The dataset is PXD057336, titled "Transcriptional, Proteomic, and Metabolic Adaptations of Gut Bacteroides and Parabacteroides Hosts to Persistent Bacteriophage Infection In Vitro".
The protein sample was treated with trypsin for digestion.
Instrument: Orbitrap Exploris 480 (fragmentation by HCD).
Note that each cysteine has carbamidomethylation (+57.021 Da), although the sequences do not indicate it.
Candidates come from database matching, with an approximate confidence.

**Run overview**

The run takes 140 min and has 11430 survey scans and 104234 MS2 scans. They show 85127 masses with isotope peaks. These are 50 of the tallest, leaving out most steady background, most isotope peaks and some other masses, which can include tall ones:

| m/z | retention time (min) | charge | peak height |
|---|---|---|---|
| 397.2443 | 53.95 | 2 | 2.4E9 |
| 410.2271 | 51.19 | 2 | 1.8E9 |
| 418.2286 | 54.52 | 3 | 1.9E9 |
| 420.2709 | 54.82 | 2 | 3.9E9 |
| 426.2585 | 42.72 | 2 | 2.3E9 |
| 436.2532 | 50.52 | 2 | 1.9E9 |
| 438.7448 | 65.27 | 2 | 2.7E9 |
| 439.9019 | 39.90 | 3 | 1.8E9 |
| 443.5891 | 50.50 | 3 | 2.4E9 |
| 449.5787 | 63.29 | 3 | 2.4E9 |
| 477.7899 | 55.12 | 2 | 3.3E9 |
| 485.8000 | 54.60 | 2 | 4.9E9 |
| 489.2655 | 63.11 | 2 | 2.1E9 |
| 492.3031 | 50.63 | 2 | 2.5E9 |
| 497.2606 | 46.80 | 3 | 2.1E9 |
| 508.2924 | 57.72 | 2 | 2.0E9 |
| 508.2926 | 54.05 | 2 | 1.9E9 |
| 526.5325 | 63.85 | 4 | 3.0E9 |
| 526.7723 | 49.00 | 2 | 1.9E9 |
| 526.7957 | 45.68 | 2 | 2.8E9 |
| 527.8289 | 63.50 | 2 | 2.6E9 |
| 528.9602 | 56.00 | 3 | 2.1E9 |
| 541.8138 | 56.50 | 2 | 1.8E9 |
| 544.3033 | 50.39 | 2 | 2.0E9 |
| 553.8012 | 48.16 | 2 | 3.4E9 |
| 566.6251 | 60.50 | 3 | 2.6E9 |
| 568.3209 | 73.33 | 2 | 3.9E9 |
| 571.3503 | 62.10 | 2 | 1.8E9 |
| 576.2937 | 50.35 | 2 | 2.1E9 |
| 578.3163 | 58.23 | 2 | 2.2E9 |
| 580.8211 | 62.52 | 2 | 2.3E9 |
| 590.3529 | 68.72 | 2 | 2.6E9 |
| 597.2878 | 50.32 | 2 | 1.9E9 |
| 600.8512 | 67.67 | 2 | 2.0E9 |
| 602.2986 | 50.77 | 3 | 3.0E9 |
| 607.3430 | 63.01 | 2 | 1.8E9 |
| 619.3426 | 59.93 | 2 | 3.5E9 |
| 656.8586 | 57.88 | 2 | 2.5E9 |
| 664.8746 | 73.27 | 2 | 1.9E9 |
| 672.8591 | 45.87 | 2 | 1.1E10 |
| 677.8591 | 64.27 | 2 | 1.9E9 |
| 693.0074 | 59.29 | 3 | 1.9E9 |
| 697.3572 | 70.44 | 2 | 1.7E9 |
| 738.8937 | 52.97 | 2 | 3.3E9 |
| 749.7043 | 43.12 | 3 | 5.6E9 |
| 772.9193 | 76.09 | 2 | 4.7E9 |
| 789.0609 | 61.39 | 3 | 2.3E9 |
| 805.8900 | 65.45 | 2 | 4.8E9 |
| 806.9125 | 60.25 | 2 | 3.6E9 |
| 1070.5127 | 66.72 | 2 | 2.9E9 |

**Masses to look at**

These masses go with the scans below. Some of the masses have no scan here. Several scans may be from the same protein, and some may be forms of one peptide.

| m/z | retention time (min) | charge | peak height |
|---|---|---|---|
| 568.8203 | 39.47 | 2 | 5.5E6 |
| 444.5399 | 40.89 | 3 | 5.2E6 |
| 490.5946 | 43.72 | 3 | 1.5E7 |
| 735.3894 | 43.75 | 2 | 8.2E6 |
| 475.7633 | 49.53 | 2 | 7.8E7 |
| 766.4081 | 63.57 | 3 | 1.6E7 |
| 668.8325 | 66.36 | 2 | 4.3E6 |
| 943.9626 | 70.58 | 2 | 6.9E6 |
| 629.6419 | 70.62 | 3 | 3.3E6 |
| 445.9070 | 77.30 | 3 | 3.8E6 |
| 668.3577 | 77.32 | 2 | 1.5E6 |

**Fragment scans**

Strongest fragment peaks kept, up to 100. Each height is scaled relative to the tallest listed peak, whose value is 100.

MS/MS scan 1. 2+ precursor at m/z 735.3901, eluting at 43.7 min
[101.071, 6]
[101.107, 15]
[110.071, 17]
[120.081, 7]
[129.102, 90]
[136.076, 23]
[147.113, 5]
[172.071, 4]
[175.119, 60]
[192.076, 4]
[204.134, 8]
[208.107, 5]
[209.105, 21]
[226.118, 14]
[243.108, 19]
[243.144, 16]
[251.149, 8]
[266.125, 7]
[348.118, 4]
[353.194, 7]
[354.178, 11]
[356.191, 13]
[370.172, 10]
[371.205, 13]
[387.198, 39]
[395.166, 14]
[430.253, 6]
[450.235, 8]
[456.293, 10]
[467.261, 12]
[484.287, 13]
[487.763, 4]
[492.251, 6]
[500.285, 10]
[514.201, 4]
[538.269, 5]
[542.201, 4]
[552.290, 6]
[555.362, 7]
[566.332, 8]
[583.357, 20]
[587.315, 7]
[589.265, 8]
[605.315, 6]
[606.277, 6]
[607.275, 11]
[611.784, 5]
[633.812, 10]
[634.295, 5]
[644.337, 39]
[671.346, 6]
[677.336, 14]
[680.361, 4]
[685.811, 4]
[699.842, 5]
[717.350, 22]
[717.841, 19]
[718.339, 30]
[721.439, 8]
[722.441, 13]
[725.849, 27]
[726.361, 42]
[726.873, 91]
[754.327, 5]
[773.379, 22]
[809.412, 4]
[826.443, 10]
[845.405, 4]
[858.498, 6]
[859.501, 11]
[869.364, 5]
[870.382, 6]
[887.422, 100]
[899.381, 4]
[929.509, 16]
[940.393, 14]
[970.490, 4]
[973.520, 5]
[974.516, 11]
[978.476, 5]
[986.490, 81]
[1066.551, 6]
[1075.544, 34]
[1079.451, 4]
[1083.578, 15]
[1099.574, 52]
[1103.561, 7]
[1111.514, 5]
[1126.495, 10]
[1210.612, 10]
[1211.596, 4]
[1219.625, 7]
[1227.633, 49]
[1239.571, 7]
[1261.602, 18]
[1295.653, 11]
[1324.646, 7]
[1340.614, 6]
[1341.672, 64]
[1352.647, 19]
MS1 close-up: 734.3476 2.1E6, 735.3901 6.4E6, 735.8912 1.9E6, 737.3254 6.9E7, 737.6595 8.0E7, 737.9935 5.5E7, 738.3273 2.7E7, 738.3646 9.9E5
Best hit: KNQLVNEGSLPDR - 99%
From: Prolyl tripeptidyl peptidase (ptpA_4, A0A6N2X9T5, Bacteroides intestinalis)
Ion assignments: 175.119 = y1; 387.198 = y3; 500.285 = y4; 587.315 = y5; 644.337 = y6; 773.379 = y7; 887.422 = y8; 986.490 = y9; 1099.574 = y10; 1227.633 = y11; 1341.672 = y12; 671.346 = y12^2; 243.144 = b2; 371.205 = b3; 484.287 = b4; 583.357 = b5; 826.443 = b7; 970.490 = b9; 1083.578 = b10; 1295.653 = b12; 370.172 = y3-NH3; 1210.612 = y11-NH3; 605.315 = y11-H2O^2; 1324.646 = y12-NH3; 226.118 = b2-NH3; 353.194 = b3-H2O; 354.178 = b3-NH3; 467.261 = b4-NH3; 566.332 = b5-NH3; 809.412 = b7-NH3; 1066.551 = b10-NH3; 101.107 = a1; 456.293 = a4; 555.362 = a5; 726.873 = precursor-NH3^2; 243.108 = int(NQ); 356.191 = int(NQL); 101.071 = Q immonium
Likely co-fragmented peptide: AHGEPPETYEIAR (2+), giving 209.105 = b2; 266.125 = b3; 395.166 = b4; 1075.544 = y9; 1261.602 = y11

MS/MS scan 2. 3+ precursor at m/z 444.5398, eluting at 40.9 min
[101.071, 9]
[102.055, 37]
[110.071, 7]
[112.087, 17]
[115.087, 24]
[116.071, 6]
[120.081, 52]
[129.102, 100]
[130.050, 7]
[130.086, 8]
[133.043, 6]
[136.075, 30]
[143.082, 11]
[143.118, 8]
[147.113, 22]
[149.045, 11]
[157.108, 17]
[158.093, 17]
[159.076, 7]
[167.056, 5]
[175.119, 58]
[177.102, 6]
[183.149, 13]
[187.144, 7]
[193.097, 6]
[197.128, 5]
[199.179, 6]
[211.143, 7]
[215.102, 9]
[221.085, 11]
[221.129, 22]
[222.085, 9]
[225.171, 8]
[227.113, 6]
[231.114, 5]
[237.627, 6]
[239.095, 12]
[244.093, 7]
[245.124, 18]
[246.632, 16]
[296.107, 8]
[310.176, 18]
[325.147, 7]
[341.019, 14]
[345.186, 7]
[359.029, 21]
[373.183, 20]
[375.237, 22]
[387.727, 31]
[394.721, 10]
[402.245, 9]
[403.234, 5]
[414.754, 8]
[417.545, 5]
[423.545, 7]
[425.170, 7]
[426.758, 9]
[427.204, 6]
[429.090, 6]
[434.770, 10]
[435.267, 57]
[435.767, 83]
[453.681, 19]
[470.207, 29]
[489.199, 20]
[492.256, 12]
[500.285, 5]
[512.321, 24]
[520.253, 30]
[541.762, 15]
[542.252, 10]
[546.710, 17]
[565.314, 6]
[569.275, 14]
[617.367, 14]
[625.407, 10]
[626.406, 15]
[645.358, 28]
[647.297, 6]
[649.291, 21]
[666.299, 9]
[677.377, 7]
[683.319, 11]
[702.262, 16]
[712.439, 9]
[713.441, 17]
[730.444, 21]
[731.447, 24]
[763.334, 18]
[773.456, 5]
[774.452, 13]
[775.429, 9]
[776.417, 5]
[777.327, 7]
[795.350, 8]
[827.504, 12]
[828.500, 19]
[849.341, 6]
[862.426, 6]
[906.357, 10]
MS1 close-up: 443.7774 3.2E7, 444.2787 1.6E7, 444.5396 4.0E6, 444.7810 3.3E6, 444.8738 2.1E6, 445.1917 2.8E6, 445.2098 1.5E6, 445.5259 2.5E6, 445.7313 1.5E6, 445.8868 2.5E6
Best hit: SREFENVCYK - 99%
From: Prolyl tripeptidyl peptidase (ptpA_4, A0A6N2X9T5, Bacteroides intestinalis)
Ion assignments: 147.113 = y1; 310.176 = y2; 470.207 = y3; 569.275 = y4; 683.319 = y5; 373.183 = b3; 520.253 = b4; 649.291 = b5; 325.147 = b5^2; 763.334 = b6; 129.102 = y1-H2O; 130.086 = y1-NH3; 666.299 = y5-NH3; 227.113 = b2-NH3; 345.186 = a3; 492.256 = a4; 102.055 = E immonium; 112.087 = R-NH3 immonium; 120.081 = F immonium; 133.043 = C(cam) immonium; 136.075 = Y immonium
Likely co-fragmented peptide: RIIEISR (2+), giving 175.119 = y1; 375.237 = y3; 512.321 = b4; 625.407 = b5; 712.439 = b6; 730.444 = y6

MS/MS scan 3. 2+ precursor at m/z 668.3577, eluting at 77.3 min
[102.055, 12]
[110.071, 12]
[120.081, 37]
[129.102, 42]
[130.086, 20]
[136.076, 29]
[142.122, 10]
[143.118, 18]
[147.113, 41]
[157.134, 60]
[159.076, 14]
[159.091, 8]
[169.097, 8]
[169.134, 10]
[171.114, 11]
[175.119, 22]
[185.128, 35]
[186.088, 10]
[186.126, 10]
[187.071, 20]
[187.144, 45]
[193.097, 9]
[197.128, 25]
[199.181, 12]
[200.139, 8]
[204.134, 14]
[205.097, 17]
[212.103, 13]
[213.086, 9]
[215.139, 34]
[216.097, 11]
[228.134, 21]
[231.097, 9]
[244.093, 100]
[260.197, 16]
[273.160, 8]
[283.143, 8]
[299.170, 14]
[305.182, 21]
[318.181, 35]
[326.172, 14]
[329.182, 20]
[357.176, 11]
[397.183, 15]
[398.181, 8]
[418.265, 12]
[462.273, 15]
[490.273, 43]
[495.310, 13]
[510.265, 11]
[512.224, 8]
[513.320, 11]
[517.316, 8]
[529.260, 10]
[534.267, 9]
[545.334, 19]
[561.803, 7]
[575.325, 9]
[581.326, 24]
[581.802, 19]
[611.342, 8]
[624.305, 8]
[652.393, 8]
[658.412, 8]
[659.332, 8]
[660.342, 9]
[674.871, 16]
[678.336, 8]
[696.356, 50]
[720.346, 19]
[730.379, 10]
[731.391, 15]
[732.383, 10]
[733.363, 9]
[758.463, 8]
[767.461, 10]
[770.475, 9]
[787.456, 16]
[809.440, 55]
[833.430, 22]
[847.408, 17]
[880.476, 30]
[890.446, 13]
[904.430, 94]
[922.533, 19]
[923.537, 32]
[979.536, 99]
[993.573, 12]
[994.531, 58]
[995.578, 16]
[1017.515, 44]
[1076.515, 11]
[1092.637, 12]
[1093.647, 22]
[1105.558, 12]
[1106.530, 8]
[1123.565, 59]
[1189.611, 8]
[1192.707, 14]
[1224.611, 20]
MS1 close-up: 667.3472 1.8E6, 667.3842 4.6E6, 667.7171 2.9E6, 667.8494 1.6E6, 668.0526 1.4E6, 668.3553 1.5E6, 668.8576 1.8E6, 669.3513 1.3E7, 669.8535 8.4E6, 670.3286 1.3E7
Best hit: DAGLPDHIAWIK - 99%
From: Prolyl tripeptidyl peptidase (ptpA_4, A0A6N2X9T5, Bacteroides intestinalis)
Ion assignments: 147.113 = y1; 260.197 = y2; 517.316 = y4; 767.461 = y6; 979.536 = y8; 490.273 = y8^2; 575.325 = y10^2; 187.071 = b2; 244.093 = b3; 357.176 = b4; 890.446 = b9; 1076.515 = b10; 1189.611 = b11; 129.102 = y1-H2O; 130.086 = y1-NH3; 159.076 = a2; 216.097 = a3; 329.182 = a4; 326.172 = int(LPD); 534.267 = int(PDHIA); 720.346 = int(PDHIAW); 110.071 = H immonium; 159.091 = W immonium
Likely co-fragmented peptide: LTENAIDYLTGK (2+), giving 204.134 = y2; 215.139 = b2; 305.182 = y3; 418.265 = y4; 529.260 = b5; 581.326 = y5; 696.356 = y6; 809.440 = y7; 880.476 = y8; 1123.565 = y10; 1224.611 = y11

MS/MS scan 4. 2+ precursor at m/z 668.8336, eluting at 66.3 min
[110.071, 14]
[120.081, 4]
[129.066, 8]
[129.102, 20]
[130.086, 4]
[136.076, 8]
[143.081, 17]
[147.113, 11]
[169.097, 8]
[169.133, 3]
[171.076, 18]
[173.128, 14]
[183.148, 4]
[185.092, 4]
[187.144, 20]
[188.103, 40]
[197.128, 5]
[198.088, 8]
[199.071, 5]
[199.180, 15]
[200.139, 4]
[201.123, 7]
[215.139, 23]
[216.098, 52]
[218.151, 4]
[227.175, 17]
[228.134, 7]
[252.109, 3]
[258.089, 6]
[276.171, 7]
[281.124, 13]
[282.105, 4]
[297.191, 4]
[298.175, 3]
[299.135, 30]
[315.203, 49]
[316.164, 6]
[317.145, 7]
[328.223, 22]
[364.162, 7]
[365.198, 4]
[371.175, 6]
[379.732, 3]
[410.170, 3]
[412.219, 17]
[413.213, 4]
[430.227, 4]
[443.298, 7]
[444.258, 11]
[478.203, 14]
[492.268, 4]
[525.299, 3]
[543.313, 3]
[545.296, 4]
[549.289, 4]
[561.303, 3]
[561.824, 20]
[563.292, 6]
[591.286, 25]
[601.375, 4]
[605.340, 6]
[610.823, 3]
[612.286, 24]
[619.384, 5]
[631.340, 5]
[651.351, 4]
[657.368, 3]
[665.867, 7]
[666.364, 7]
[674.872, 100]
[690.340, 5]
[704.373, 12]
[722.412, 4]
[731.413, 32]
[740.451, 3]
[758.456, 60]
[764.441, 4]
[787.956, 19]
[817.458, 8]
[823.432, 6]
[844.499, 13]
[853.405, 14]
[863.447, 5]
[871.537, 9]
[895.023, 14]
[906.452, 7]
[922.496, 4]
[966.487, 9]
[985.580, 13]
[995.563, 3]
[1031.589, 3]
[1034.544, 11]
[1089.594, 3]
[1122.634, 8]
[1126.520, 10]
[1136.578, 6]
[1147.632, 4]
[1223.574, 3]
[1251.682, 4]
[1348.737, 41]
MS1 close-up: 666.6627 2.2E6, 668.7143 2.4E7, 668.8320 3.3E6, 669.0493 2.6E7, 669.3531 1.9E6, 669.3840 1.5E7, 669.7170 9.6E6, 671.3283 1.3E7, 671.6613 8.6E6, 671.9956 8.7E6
Best hit: IPCIYEVETGR - 90%
From: Prolyl tripeptidyl peptidase (ptpA_4, A0A6N2X9T5, Bacteroides intestinalis)
Ion assignments: 561.303 = y5; 690.340 = y6; 853.405 = y7; 966.487 = y8; 1126.520 = y9; 1223.574 = y10; 612.286 = y10^2; 371.175 = b3; 316.164 = y3-NH3; 183.148 = a2; 136.076 = Y immonium
Likely co-fragmented peptide: NTTIIIPEHNIPAFKPAK (3+), giving 147.113 = y1; 216.098 = b2; 218.151 = y2; 315.203 = y3; 317.145 = b3; 430.227 = b4; 443.298 = y4; 543.313 = b5; 758.456 = y7; 871.537 = y8; 985.580 = y9; 1251.682 = y11; 1348.737 = y12

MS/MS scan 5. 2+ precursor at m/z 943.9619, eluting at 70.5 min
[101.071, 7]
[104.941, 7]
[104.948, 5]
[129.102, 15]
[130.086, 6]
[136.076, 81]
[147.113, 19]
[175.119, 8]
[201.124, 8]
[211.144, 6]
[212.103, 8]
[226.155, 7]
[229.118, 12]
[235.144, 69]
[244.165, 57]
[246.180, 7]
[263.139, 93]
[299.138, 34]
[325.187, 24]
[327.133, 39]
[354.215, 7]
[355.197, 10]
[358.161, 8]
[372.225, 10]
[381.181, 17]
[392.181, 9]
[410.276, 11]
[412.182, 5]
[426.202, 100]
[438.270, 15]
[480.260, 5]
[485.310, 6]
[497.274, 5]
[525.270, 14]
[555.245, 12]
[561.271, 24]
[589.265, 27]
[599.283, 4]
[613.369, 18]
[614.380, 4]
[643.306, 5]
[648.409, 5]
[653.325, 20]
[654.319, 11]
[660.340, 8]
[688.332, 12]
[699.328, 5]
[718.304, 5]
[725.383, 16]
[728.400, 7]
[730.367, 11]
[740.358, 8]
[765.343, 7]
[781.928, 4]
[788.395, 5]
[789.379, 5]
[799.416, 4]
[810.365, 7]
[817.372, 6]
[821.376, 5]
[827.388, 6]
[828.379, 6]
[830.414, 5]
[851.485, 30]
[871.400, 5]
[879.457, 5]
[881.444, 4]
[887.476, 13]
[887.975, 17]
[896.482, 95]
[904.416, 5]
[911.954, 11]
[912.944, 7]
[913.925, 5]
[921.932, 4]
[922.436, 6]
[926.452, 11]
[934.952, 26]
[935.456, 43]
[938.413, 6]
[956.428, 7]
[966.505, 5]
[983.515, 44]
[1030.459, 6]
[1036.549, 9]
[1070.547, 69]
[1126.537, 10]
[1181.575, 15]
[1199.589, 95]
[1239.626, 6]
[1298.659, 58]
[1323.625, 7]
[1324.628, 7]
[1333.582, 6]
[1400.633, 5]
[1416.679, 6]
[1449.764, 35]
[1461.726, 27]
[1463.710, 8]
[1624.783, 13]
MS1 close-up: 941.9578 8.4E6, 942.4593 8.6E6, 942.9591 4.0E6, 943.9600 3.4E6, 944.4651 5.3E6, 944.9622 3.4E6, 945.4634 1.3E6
Best hit: YVYYVESSPADQLQPK - 99%
From: Prolyl tripeptidyl peptidase (ptpA_4, A0A6N2X9T5, Bacteroides intestinalis)
Ion assignments: 147.113 = y1; 244.165 = y2; 372.225 = y3; 485.310 = y4; 613.369 = y5; 728.400 = y6; 896.482 = y8; 983.515 = y9; 1070.547 = y10; 1199.589 = y11; 1298.659 = y12; 1461.726 = y13; 1624.783 = y14; 263.139 = b2; 426.202 = b3; 589.265 = b4; 688.332 = b5; 817.372 = b6; 904.416 = b7; 129.102 = y1-H2O; 130.086 = y1-NH3; 226.155 = y2-H2O; 354.215 = y3-H2O; 355.197 = y3-NH3; 879.457 = y8-NH3; 1181.575 = y11-H2O; 235.144 = a2; 561.271 = a4; 660.340 = a5; 789.379 = a6; 934.952 = precursor-H2O^2; 935.456 = precursor-NH3^2; 201.124 = int(VE-CO); 229.118 = int(VE); 299.138 = int(YY-CO); 327.133 = int(YY); 392.181 = int(YVE); 412.182 = int(PADQ); 525.270 = int(VYYV); 555.245 = int(YYVE); 653.325 = int(PADQLQ); 101.071 = Q immonium; 136.076 = Y immonium

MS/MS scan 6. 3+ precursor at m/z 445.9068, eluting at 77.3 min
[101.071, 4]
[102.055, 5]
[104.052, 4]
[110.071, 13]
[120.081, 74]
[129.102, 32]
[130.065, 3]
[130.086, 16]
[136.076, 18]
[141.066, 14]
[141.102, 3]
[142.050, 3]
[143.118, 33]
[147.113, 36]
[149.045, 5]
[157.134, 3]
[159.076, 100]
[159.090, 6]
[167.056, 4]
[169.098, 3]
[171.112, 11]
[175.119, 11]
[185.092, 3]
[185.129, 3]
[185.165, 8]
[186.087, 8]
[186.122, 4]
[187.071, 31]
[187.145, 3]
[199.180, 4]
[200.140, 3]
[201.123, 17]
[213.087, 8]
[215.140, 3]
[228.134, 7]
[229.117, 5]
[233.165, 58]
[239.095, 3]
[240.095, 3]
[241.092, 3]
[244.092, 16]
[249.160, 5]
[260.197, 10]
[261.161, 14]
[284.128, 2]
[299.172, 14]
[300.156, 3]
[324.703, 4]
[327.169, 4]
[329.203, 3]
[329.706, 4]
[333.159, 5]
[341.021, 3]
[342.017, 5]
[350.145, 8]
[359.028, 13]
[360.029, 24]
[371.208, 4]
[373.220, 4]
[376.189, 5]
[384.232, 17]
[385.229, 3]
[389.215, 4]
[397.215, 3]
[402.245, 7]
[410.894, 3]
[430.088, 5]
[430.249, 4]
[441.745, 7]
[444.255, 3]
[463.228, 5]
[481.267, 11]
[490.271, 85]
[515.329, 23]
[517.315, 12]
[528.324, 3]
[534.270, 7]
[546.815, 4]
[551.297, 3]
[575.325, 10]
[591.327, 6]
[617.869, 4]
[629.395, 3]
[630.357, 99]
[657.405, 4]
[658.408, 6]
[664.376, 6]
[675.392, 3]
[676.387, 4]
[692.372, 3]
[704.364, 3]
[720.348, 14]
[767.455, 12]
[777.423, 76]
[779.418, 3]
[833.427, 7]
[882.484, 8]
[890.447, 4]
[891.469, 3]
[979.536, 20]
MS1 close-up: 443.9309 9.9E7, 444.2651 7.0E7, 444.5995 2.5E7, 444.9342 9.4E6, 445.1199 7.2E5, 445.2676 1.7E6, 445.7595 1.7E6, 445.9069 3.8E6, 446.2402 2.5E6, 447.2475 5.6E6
Same neutral mass as scan 3, at another charge and at about the same time. The peaks in common include that scan's b3, y1, y2, y4, y6, y8, y8^2 and y10^2.
Best hit: DAGLPDHIAWIK - 99%
From: Prolyl tripeptidyl peptidase (ptpA_4, A0A6N2X9T5, Bacteroides intestinalis)
Ion assignments: 147.113 = y1; 260.197 = y2; 517.315 = y4; 767.455 = y6; 384.232 = y6^2; 882.484 = y7; 441.745 = y7^2; 979.536 = y8; 490.271 = y8^2; 546.815 = y9^2; 575.325 = y10^2; 187.071 = b2; 244.092 = b3; 129.102 = y1-H2O; 130.086 = y1-NH3; 481.267 = y8-H2O^2; 159.076 = a2; 350.145 = int(PDH); 371.208 = int(IAW); 463.228 = int(LPDH); 534.270 = int(PDHIA); 720.348 = int(PDHIAW); 110.071 = H immonium; 159.090 = W immonium

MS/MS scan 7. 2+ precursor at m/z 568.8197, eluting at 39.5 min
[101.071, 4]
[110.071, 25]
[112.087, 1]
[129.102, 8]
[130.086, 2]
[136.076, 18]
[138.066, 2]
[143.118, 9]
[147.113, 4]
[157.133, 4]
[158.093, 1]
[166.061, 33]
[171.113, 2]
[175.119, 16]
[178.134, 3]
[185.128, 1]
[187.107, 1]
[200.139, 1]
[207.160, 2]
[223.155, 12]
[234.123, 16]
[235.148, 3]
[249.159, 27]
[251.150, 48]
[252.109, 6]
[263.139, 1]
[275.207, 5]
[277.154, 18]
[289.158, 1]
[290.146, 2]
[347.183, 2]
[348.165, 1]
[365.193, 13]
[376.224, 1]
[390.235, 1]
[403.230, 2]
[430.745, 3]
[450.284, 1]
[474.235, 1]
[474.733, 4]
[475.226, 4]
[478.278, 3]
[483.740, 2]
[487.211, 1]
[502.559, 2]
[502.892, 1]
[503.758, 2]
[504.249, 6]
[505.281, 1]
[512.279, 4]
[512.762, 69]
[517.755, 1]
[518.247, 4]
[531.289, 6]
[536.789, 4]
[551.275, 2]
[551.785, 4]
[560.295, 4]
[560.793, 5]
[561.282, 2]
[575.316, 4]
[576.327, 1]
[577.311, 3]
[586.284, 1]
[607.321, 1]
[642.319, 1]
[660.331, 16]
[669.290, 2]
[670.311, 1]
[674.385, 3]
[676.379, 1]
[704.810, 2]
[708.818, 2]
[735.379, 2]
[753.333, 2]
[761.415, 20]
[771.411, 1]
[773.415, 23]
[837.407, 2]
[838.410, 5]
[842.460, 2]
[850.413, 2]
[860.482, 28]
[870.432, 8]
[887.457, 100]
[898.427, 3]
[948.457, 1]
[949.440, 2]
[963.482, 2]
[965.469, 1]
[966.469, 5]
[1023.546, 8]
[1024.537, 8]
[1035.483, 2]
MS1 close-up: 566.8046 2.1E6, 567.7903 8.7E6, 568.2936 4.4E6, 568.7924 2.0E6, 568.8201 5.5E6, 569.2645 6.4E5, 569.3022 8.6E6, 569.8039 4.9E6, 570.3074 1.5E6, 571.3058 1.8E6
Best hit: IYVSVNADKK - 99%
From: Prolyl tripeptidyl peptidase (ptpA_4, A0A6N2X9T5, Bacteroides intestinalis)
Ion assignments: 147.113 = y1; 275.207 = y2; 390.235 = y3; 575.316 = y5; 674.385 = y6; 761.415 = y7; 860.482 = y8; 430.745 = y8^2; 1023.546 = y9; 512.279 = y9^2; 277.154 = b2; 376.224 = b3; 129.102 = y1-H2O; 130.086 = y1-NH3; 249.159 = a2; 136.076 = Y immonium

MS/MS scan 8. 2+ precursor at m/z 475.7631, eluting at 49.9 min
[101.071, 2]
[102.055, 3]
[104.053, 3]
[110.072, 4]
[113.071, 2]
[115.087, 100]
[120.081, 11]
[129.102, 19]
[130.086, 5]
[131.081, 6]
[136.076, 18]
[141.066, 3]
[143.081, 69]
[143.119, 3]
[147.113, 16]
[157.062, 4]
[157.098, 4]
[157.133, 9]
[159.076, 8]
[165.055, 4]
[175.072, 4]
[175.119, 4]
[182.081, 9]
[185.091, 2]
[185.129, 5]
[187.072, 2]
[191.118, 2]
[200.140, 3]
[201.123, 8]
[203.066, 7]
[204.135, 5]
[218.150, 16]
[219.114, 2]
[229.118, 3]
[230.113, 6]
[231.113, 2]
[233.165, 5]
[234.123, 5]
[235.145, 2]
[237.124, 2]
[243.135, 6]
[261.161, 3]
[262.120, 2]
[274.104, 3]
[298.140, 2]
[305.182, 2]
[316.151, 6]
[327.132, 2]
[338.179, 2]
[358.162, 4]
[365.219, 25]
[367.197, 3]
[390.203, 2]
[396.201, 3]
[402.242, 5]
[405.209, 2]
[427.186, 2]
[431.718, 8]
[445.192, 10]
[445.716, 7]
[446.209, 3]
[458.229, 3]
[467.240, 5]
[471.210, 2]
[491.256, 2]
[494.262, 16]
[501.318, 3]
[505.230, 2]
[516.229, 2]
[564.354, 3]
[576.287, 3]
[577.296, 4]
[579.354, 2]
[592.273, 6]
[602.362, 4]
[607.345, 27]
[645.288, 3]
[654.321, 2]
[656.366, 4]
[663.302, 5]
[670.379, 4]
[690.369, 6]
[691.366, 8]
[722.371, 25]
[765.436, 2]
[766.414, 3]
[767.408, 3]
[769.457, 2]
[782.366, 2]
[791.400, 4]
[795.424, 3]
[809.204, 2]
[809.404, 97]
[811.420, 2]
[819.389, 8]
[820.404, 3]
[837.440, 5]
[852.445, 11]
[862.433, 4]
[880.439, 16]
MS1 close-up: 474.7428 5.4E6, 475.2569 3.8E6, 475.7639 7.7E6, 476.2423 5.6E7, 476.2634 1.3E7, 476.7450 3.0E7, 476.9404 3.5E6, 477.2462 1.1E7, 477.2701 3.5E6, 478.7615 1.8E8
Best hit: IETLEAFK - 40%; LETIEAFK - 40%; IETLEFAK - 10%
From: Cell surface protein (DW712_24120, A0A414KWC7, Bacteroides intestinalis), if the peptide is right
Ion assignments, assuming the first: 147.113 = y1; 365.219 = y3; 494.262 = y4; 607.345 = y5; 837.440 = y7; 243.135 = b2; 129.102 = y1-H2O; 130.086 = y1-NH3; 691.366 = y6-NH3; 820.404 = y7-NH3; 102.055 = E immonium; 120.081 = F immonium

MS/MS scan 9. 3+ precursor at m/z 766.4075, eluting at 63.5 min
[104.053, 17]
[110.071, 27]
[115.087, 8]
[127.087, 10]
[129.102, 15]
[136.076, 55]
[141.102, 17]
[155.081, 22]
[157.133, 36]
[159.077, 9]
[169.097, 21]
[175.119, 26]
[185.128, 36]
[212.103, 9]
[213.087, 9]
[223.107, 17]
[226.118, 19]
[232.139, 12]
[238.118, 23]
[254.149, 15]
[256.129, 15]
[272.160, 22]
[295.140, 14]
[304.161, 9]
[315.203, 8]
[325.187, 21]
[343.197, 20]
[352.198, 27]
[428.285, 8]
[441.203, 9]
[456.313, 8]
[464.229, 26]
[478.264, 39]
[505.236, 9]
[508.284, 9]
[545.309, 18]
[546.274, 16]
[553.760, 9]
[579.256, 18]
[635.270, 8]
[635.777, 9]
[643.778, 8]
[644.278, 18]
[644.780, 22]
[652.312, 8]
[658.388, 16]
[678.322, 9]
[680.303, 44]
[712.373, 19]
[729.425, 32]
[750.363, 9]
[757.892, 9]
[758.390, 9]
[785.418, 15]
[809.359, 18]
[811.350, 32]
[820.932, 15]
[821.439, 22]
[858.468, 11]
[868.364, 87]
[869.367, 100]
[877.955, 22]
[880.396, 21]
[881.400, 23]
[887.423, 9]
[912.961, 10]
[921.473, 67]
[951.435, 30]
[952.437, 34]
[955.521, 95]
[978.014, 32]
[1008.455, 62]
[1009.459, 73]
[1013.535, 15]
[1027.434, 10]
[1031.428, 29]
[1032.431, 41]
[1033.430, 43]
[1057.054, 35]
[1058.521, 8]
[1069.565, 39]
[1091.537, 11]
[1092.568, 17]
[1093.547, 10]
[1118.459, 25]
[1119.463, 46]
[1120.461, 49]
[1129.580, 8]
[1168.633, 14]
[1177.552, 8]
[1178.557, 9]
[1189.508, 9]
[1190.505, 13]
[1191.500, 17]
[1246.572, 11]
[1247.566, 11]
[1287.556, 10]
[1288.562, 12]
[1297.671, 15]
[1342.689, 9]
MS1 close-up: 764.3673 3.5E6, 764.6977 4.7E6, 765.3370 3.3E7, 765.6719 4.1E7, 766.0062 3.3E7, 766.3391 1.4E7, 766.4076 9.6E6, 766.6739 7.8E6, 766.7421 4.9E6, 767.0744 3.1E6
Best hit: LASALSNASGKEVNPEAIQLER - 99%
From: Prolyl tripeptidyl peptidase (ptpA_4, A0A6N2X9T5, Bacteroides intestinalis)
Ion assignments: 175.119 = y1; 304.161 = y2; 545.309 = y4; 658.388 = y5; 729.425 = y6; 858.468 = y7; 955.521 = y8; 478.264 = y8^2; 1069.565 = y9; 1168.633 = y10; 1297.671 = y11; 785.418 = y14^2; 820.932 = y15^2; 877.955 = y16^2; 921.473 = y17^2; 978.014 = y18^2; 1013.535 = y19^2; 1057.054 = y20^2; 1092.568 = y21^2; 185.128 = b2; 272.160 = b3; 343.197 = b4; 1129.580 = b12; 1342.689 = b14; 912.961 = y17-NH3^2; 254.149 = b3-H2O; 325.187 = b4-H2O; 157.133 = a2; 315.203 = a4; 821.439 = y15^2 M+1
Likely co-fragmented peptide: TLHPDNMAAGPASYGMTDTMGR (3+), giving 232.139 = y2; 352.198 = b3; 464.229 = y4; 579.256 = y5; 678.322 = b6; 680.303 = y6; 809.359 = b7; 868.364 = y8; 880.396 = b8; 951.435 = b9; 1008.455 = b10; 1031.428 = y9; 1118.459 = y10

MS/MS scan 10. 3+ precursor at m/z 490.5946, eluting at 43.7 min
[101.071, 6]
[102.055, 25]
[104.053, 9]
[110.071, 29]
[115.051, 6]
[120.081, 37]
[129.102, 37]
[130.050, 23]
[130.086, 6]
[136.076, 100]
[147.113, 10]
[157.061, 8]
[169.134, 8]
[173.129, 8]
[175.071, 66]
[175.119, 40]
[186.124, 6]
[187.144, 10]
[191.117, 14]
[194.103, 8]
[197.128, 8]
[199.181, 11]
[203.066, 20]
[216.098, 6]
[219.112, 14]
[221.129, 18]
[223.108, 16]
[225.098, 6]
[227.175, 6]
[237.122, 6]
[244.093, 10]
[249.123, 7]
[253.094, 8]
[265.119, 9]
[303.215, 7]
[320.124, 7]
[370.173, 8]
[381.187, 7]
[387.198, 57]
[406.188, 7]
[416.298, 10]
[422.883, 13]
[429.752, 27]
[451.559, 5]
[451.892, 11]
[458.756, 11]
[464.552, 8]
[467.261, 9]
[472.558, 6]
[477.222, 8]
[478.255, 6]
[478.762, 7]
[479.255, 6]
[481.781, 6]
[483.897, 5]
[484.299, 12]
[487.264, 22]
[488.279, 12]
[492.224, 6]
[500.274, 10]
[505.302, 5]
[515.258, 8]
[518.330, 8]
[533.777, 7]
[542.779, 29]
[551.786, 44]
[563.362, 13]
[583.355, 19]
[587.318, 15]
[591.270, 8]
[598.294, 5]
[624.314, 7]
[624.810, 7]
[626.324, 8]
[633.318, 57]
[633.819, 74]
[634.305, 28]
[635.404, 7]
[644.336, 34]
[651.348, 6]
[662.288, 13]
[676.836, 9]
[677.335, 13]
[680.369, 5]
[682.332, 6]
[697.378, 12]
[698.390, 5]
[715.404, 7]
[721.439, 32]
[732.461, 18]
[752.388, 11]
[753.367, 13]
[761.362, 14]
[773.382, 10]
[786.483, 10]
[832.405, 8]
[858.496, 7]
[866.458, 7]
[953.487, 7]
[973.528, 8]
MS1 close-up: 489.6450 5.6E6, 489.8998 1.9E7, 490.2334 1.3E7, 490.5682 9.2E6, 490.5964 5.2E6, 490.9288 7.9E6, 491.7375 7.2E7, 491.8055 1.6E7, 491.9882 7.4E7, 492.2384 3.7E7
Same neutral mass as scan 1, at another charge and at about the same time. Recurring here: scan 1's b5, y1, y3, y5, y6 and y7.
Best hit: KNQLVNEGSLPDR - 99%
From: Prolyl tripeptidyl peptidase (ptpA_4, A0A6N2X9T5, Bacteroides intestinalis)
Ion assignments: 175.119 = y1; 387.198 = y3; 194.103 = y3^2; 587.318 = y5; 644.336 = y6; 773.382 = y7; 583.355 = b5; 370.173 = y3-NH3; 626.324 = y6-H2O; 467.261 = b4-NH3; 680.369 = b6-NH3; 533.777 = b10-NH3^2; 101.071 = Q immonium; 102.055 = E immonium

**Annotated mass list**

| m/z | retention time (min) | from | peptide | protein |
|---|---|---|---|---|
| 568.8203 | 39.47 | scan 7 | IYVSVNADKK | Prolyl tripeptidyl peptidase (A0A6N2X9T5) |
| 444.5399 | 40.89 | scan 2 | SREFENVCYK | Prolyl tripeptidyl peptidase (A0A6N2X9T5) |
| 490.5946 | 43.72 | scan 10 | KNQLVNEGSLPDR | Prolyl tripeptidyl peptidase (A0A6N2X9T5) |
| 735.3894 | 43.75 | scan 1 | KNQLVNEGSLPDR | Prolyl tripeptidyl peptidase (A0A6N2X9T5) |
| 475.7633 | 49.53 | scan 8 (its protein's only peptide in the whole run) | IETLEAFK (only a guess) | Cell surface protein (A0A414KWC7), if the peptide is right (rests on one peptide) |
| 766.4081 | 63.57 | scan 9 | LASALSNASGKEVNPEAIQLER | Prolyl tripeptidyl peptidase (A0A6N2X9T5) |
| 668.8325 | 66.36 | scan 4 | IPCIYEVETGR | Prolyl tripeptidyl peptidase (A0A6N2X9T5) |
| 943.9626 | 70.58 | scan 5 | YVYYVESSPADQLQPK | Prolyl tripeptidyl peptidase (A0A6N2X9T5) |
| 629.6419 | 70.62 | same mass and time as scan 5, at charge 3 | YVYYVESSPADQLQPK | Prolyl tripeptidyl peptidase (A0A6N2X9T5) |
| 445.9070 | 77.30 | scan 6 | DAGLPDHIAWIK | Prolyl tripeptidyl peptidase (A0A6N2X9T5) |
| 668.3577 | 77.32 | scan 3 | DAGLPDHIAWIK | Prolyl tripeptidyl peptidase (A0A6N2X9T5) |

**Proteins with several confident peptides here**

- Scans 1, 2, 3, 4, 5, 6, 7, 9 and 10: 7 peptides of Prolyl tripeptidyl peptidase (ptpA_4, A0A6N2X9T5, Bacteroides intestinalis). These scans cover residues 70-79, 90-111, 136-148, 231-246, 263-273, 568-577 and 581-592 of its 749 residues.